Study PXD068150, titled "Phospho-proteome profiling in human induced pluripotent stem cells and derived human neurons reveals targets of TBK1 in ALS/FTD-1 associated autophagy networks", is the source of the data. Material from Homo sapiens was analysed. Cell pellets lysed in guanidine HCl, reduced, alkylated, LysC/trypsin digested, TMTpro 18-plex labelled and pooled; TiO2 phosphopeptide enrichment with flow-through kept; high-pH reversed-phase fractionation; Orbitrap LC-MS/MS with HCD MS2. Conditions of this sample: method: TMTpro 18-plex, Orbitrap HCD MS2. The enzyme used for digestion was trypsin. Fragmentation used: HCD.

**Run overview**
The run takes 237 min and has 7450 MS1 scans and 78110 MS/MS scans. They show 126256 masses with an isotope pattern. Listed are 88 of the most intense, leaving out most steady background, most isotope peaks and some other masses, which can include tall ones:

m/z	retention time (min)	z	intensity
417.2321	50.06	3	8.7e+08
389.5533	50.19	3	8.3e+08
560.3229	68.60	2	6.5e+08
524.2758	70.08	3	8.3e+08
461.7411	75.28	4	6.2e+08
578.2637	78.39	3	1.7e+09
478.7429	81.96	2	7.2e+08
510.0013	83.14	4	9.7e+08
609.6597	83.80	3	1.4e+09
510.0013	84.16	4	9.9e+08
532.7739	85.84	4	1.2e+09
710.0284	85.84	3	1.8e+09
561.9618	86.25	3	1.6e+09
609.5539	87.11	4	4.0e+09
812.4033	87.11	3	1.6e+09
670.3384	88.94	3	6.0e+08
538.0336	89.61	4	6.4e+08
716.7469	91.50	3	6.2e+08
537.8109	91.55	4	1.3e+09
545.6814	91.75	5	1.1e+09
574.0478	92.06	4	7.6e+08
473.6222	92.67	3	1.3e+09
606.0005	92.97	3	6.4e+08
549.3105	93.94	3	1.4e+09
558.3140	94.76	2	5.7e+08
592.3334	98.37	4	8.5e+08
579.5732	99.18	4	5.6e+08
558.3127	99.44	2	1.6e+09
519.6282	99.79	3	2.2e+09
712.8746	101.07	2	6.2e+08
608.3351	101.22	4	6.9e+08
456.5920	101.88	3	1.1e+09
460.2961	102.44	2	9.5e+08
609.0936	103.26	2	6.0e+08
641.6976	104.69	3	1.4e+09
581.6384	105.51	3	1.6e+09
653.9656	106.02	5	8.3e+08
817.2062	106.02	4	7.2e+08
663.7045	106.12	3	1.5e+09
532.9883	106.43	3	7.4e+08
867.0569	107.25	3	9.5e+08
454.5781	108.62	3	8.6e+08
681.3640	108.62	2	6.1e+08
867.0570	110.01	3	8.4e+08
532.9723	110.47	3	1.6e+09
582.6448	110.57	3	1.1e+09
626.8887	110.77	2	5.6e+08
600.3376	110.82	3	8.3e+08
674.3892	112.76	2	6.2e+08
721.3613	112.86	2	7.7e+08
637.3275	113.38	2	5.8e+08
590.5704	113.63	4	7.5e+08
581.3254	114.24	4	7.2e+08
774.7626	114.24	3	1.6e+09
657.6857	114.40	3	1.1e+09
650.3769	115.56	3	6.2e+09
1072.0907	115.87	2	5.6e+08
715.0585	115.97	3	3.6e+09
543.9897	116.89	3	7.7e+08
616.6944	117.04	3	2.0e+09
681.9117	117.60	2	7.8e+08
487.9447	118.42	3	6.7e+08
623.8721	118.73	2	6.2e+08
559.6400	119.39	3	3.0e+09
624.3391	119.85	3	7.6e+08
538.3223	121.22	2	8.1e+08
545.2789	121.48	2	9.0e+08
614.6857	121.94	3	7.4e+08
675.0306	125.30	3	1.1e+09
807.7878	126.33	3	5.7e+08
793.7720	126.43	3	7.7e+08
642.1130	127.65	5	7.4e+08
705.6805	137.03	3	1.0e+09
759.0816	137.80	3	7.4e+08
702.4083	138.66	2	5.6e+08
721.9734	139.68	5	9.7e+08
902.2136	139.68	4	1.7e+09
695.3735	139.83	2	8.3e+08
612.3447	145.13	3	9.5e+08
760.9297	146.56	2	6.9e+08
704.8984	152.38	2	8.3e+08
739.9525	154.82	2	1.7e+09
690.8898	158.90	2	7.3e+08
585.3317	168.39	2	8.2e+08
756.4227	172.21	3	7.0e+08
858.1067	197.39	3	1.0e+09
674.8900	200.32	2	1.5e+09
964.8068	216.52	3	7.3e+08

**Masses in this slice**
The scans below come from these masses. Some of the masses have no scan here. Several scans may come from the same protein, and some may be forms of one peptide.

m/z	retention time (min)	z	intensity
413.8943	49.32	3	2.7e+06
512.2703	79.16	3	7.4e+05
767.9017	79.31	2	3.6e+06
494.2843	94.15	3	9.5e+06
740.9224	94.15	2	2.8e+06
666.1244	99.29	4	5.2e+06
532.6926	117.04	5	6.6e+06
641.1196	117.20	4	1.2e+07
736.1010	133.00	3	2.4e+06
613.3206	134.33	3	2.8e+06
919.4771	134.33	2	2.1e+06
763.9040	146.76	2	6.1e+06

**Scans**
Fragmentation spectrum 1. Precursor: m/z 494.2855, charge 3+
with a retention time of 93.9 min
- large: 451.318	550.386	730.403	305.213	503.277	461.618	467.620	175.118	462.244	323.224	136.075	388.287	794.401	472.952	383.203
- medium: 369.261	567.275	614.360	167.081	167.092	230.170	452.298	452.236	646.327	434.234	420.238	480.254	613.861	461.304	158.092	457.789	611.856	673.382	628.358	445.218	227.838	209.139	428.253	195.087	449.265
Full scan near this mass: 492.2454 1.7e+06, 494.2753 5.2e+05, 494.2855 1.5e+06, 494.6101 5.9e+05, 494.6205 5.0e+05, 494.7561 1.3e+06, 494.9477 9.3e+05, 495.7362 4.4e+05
Labelled peaks: y1 (451.318); y2 (550.386); b5-CH4SO (730.403); whole tag (305.213); b2-CH4SO (503.277); b5 (794.401); precursor-CH4SO³⁺ (472.952); b2 (567.275); y6²⁺ (457.789); b4-CH4SO (673.382)
Candidates:
1) (tmtpro)-M(ox)DLGGHVK(tmtpro) | confident
Protein: ERBB receptor feedback inhibitor 1 (ERRFI1, Q9UJM3)

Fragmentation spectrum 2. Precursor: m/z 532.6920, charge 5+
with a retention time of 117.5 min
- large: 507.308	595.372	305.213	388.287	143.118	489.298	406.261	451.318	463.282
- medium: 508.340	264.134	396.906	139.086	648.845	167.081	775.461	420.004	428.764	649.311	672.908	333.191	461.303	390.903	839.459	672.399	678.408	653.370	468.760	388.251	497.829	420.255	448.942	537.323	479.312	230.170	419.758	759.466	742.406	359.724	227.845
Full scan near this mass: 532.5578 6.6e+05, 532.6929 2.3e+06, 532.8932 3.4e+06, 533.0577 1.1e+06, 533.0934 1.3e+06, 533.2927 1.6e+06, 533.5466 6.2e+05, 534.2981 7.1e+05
Labelled peaks: b2 (507.308); y3 (595.372); whole tag (305.213); b2-H2O (489.298); b1 (406.261); y1 (451.318); y2 (508.340); y5-CH4SO (775.461); y9²⁺ (649.311); b7-H2O²⁺ (672.908); y5 (839.459); y4-CH4SO (678.408); y6²⁺ (468.760); a2 (479.312); PTQK(tmtpro) internal (759.466); y4 (742.406)
Candidates:
1) (tmtpro)-TTPPTQK(tmtpro)PPS(ph)PPM(ox)SGK(tmtpro) | leaning
2) (tmtpro)-TTPPT(ph)QK(tmtpro)PPSPPM(ox)SGK(tmtpro) | doubtful
Too few site-determining ions to place the modification firmly.
Protein: Abl interactor 2 (ABI2, Q9NYB9)

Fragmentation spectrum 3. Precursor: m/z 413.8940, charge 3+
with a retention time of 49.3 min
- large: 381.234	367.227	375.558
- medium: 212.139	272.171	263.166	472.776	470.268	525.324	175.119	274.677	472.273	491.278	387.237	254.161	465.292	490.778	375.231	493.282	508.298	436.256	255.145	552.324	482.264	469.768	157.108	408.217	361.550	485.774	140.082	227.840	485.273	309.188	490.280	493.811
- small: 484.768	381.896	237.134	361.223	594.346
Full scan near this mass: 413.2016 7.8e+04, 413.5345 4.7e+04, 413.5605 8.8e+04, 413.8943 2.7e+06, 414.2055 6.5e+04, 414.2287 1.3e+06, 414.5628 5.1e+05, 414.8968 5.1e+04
Labelled peaks: precursor-H3PO4³⁺ (381.234); y2 (272.171); y4²⁺ (263.166); y4 (525.324); y1 (175.119); b2²⁺ (274.677); y2-H2O (254.161); y4-NH3 (508.298); y2-NH3 (255.145); y1-H2O (157.108); precursor-NH3³⁺ (408.217); b3-H3PO4²⁺ (309.188); y5-H3PO4 (594.346)
Candidates:
1) (tmtpro)-SRS(ph)PRPR | tentative
Protein: Receptor tyrosine-protein kinase erbB-3 (ERBB3, P21860), if the peptide is right

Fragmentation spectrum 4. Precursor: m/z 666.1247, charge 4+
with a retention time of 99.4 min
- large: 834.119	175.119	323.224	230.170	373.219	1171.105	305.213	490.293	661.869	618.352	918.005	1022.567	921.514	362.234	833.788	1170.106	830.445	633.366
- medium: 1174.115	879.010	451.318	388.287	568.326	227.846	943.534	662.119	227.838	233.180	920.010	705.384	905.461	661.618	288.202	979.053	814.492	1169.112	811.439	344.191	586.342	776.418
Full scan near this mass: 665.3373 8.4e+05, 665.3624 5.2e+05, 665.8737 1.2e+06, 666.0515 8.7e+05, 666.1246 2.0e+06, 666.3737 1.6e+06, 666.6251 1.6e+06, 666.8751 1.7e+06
Labelled peaks: y1 (175.119); y3 (373.219); whole tag (305.213); b2 (490.293); precursor-NH3⁴⁺ (661.869); b3 (618.352); y12²⁺ (1022.567); b1 (362.234); y9²⁺ (879.010); y10²⁺ (943.534); precursor-NH3⁴⁺ 13C (662.119); b4 (705.384); b6 (905.461); precursor-H2O⁴⁺ (661.618); y11²⁺ (979.053); y8²⁺ (814.492); y9³⁺ (586.342); b5 (776.418)
Candidates:
1) (tmtpro)-GQQSAEEENFK(tmtpro)K(tmtpro)PTR | confident
Protein: Mortality factor 4-like protein 2 (MORF4L2, Q15014)

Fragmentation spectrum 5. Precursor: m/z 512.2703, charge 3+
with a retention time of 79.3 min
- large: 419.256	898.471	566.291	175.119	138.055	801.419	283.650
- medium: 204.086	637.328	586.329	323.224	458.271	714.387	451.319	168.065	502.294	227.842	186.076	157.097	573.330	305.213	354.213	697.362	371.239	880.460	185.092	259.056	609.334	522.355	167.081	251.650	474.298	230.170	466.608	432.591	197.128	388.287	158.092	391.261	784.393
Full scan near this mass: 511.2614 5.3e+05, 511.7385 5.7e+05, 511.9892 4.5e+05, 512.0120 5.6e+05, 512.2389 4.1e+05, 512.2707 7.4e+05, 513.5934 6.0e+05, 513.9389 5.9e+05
Labelled peaks: b1 (419.256); y8 (898.471); b2 (566.291); y1 (175.119); y7 (801.419); b3 (637.328); y5 (586.329); y4 (458.271); y6 (714.387); b2-CH4SO (502.294); PS-CO internal (157.097); b3-CH4SO (573.330); whole tag (305.213); y3-NH3 (354.213); y6-NH3 (697.362); y3 (371.239); y8-H2O (880.460); PS internal (185.092); a3 (609.334); PS-H2O internal (167.081); PV internal (197.128); y1-NH3 (158.092); a1 (391.261); y7-NH3 (784.393)
Candidates:
1) (tmtpro)-NM(ox)APSQQSPVR | confident
Protein: Abl interactor 2 (ABI2, Q9NYB9)

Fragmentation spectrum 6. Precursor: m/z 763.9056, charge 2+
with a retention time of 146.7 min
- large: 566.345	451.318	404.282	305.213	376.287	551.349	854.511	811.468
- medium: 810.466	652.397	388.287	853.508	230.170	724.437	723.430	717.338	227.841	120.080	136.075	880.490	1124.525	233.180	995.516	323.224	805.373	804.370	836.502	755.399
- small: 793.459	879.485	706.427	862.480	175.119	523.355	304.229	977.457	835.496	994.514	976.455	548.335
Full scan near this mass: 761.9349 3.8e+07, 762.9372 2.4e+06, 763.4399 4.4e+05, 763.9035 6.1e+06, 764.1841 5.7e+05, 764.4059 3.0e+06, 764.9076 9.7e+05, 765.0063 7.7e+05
Labelled peaks: y2 (566.345); y1 (451.318); b1 (404.282); whole tag (305.213); a1 (376.287); b2 (551.349); b5 (810.466); b3 (652.397); b4 (723.430); y3 (717.338); immonium F (120.080); y4 13C (805.373); y4 (804.370); a2 (523.355); y6 13C (977.457); y6 (976.455); y2-H2O (548.335)
Candidates:
1) (tmtpro)-VFTASC(triox)DK(tmtpro) | fairly confident
Protein: mRNA export factor RAE1 (RAE1, P78406)

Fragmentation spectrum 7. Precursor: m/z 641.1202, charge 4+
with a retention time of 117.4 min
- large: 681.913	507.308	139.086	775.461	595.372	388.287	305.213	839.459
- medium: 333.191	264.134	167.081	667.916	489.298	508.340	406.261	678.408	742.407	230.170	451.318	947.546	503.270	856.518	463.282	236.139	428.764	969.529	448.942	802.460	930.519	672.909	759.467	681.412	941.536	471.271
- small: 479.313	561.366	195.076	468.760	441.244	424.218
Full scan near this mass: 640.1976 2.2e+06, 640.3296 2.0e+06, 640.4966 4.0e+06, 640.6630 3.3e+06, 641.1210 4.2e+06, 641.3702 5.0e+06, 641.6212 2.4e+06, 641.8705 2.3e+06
Labelled peaks: b7²⁺ (681.913); b2 (507.308); PS(-h2o)-CO internal (139.086); y5-CH4SO (775.461); y3 (595.372); whole tag (305.213); y5 (839.459); PPS(-h2o) internal (264.134); PS(-h2o) internal (167.081); b2-H2O (489.298); y2 (508.340); b1 (406.261); y4-CH4SO (678.408); y4 (742.407); y1 (451.318); y7²⁺ (503.270); PPTQK(tmtpro) internal (856.518); b5 (802.460); b6 (930.519); b7-H2O²⁺ (672.909); PTQK(tmtpro) internal (759.467); y7-CH4SO (941.536); y7-CH4SO²⁺ (471.271); a2 (479.313); QK(tmtpro) internal (561.366); y6²⁺ (468.760); PPTQ internal (424.218)
Candidates:
1) (tmtpro)-TTPPTQK(tmtpro)PPS(-h2o)PPM(ox)SGK(tmtpro) | fairly confident
Protein: Abl interactor 2 (ABI2, Q9NYB9)

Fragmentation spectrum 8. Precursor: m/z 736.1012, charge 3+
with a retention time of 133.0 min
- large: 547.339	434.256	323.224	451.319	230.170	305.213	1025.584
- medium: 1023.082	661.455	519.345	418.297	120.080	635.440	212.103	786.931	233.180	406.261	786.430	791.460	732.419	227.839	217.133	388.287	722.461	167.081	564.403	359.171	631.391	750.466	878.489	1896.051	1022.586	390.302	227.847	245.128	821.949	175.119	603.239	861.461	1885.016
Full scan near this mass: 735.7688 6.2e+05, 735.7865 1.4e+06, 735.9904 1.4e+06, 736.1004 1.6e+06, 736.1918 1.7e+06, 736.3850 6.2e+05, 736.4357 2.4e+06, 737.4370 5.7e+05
Labelled peaks: b2 (547.339); y1 (451.319); whole tag (305.213); a2 (519.345); b1 (418.297); y3 (635.440); b8²⁺ 13C (786.931); b8²⁺ (786.430); y2 (564.403); y4 (750.466); b10²⁺ (878.489); a1 (390.302); b9²⁺ (821.949); b5 (861.461)
Candidates:
1) (tmtpro)-IEAENK(tmtpro)YDAIK(tmtpro) | confident
Protein: Structural maintenance of chromosomes protein 6 (SMC6, Q96SB8)

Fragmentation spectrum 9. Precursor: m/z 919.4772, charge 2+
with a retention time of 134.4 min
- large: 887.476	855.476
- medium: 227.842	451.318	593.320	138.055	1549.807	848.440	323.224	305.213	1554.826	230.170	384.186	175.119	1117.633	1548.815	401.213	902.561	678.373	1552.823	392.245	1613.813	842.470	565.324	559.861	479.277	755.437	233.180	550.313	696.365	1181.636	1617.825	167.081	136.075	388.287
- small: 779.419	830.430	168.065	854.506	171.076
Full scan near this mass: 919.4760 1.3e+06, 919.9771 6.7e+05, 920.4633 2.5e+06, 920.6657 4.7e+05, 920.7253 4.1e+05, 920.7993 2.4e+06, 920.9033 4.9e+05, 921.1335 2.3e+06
Labelled peaks: precursor-CH4SO²⁺ (887.476); b3 (593.320); whole tag (305.213); y3-NH3 (384.186); y1 (175.119); y3 (401.213); b1 (392.245); a3 (565.324); b2 (479.277); y6 (755.437); y10-CH4SO (1181.636); y7 (854.506)
Candidates:
1) (tmtpro)-SSNPM(ox)M(ox)VLQLPER | confident
Protein: mRNA export factor RAE1 (RAE1, P78406)

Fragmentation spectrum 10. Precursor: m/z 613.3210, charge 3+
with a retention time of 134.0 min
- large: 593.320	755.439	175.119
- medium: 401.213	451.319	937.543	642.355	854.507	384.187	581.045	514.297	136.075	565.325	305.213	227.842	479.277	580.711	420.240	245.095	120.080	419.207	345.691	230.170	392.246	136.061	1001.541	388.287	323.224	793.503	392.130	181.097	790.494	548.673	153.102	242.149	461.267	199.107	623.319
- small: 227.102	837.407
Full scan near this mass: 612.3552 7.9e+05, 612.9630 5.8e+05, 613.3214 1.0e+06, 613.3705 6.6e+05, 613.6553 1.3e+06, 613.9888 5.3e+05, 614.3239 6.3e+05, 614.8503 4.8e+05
Same neutral mass as scan 9, in a different charge state and at about the same time. Recurring here: scan 9's b1, b2, b3, y1, y3, y6 and y7.
Labelled peaks: b3 (593.320); y6 (755.439); y1 (175.119); y3 (401.213); y8-CH4SO (937.543); y5 (642.355); y7 (854.507); y3-NH3 (384.187); y4 (514.297); a3 (565.325); whole tag (305.213); b2 (479.277); PM(ox) internal (245.095); b1 (392.246); y8 (1001.541); PM(ox)M(ox) internal (392.130); LQ internal (242.149); b2-H2O (461.267); PE-CO internal (199.107); y10²⁺ (623.319); PE internal (227.102); b5 (837.407)
Candidates:
1) (tmtpro)-SSNPM(ox)M(ox)VLQLPER | confident
Protein: mRNA export factor RAE1 (RAE1, P78406)

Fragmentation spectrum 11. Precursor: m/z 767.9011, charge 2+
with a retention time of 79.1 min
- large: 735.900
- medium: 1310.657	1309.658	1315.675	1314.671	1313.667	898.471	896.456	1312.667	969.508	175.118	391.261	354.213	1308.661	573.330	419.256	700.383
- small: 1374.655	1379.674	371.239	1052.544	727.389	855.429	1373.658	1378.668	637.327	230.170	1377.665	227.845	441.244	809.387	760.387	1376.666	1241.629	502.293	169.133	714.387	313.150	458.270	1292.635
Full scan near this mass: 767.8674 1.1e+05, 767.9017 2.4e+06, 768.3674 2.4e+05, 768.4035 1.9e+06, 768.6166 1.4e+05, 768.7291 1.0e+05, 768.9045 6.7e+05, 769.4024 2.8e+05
The same neutral mass as scan 5, in a different charge state and at about the same time. Recurring here: that scan's b1, b3, y1, y3, y4, y6 and y8.
Labelled peaks: precursor-CH4SO²⁺ (735.900); y8 (898.471); y9 (969.508); y1 (175.118); a1 (391.261); y3-NH3 (354.213); b3-CH4SO (573.330); b1 (419.256); y3 (371.239); y10-CH4SO (1052.544); b3 (637.327); y4-NH3 (441.244); b2-CH4SO (502.293); y6 (714.387); y4 (458.270)
Candidates:
1) (tmtpro)-NM(ox)APSQQSPVR | confident
Protein: Abl interactor 2 (ABI2, Q9NYB9)

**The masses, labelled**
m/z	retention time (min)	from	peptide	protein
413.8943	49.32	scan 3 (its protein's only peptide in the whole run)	(tmtpro)-SRS(ph)PRPR (uncertain)	ERBB3, if the peptide is right (rests on one peptide)
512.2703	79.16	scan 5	(tmtpro)-NM(ox)APSQQSPVR	ABI2
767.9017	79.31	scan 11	(tmtpro)-NM(ox)APSQQSPVR	ABI2
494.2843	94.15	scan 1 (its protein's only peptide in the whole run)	(tmtpro)-M(ox)DLGGHVK(tmtpro)	ERRFI1 (rests on one peptide)
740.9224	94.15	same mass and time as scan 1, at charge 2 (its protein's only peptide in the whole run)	(tmtpro)-M(ox)DLGGHVK(tmtpro)	ERRFI1 (rests on one peptide)
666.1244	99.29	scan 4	(tmtpro)-GQQSAEEENFK(tmtpro)K(tmtpro)PTR	MORF4L2
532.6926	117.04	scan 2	(tmtpro)-TTPPTQK(tmtpro)PPS(ph)PPM(ox)SGK(tmtpro) (site uncertain)	ABI2
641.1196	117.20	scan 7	(tmtpro)-TTPPTQK(tmtpro)PPS(-h2o)PPM(ox)SGK(tmtpro)	ABI2
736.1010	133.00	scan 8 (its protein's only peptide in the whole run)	(tmtpro)-IEAENK(tmtpro)YDAIK(tmtpro)	SMC6 (rests on one peptide)
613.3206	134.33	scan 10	(tmtpro)-SSNPM(ox)M(ox)VLQLPER	RAE1
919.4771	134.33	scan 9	(tmtpro)-SSNPM(ox)M(ox)VLQLPER	RAE1
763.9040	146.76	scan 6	(tmtpro)-VFTASC(triox)DK(tmtpro)	RAE1

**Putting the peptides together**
- Scans 2, 5, 7 and 11: 2 peptides of Abl interactor 2 (ABI2, Q9NYB9). These scans cover residues 174-189 and 220-230 of its 513 residues.
- Scans 6, 9 and 10: 2 peptides of mRNA export factor RAE1 (RAE1, P78406). These scans cover residues 101-108 and 160-172 of its 368 residues.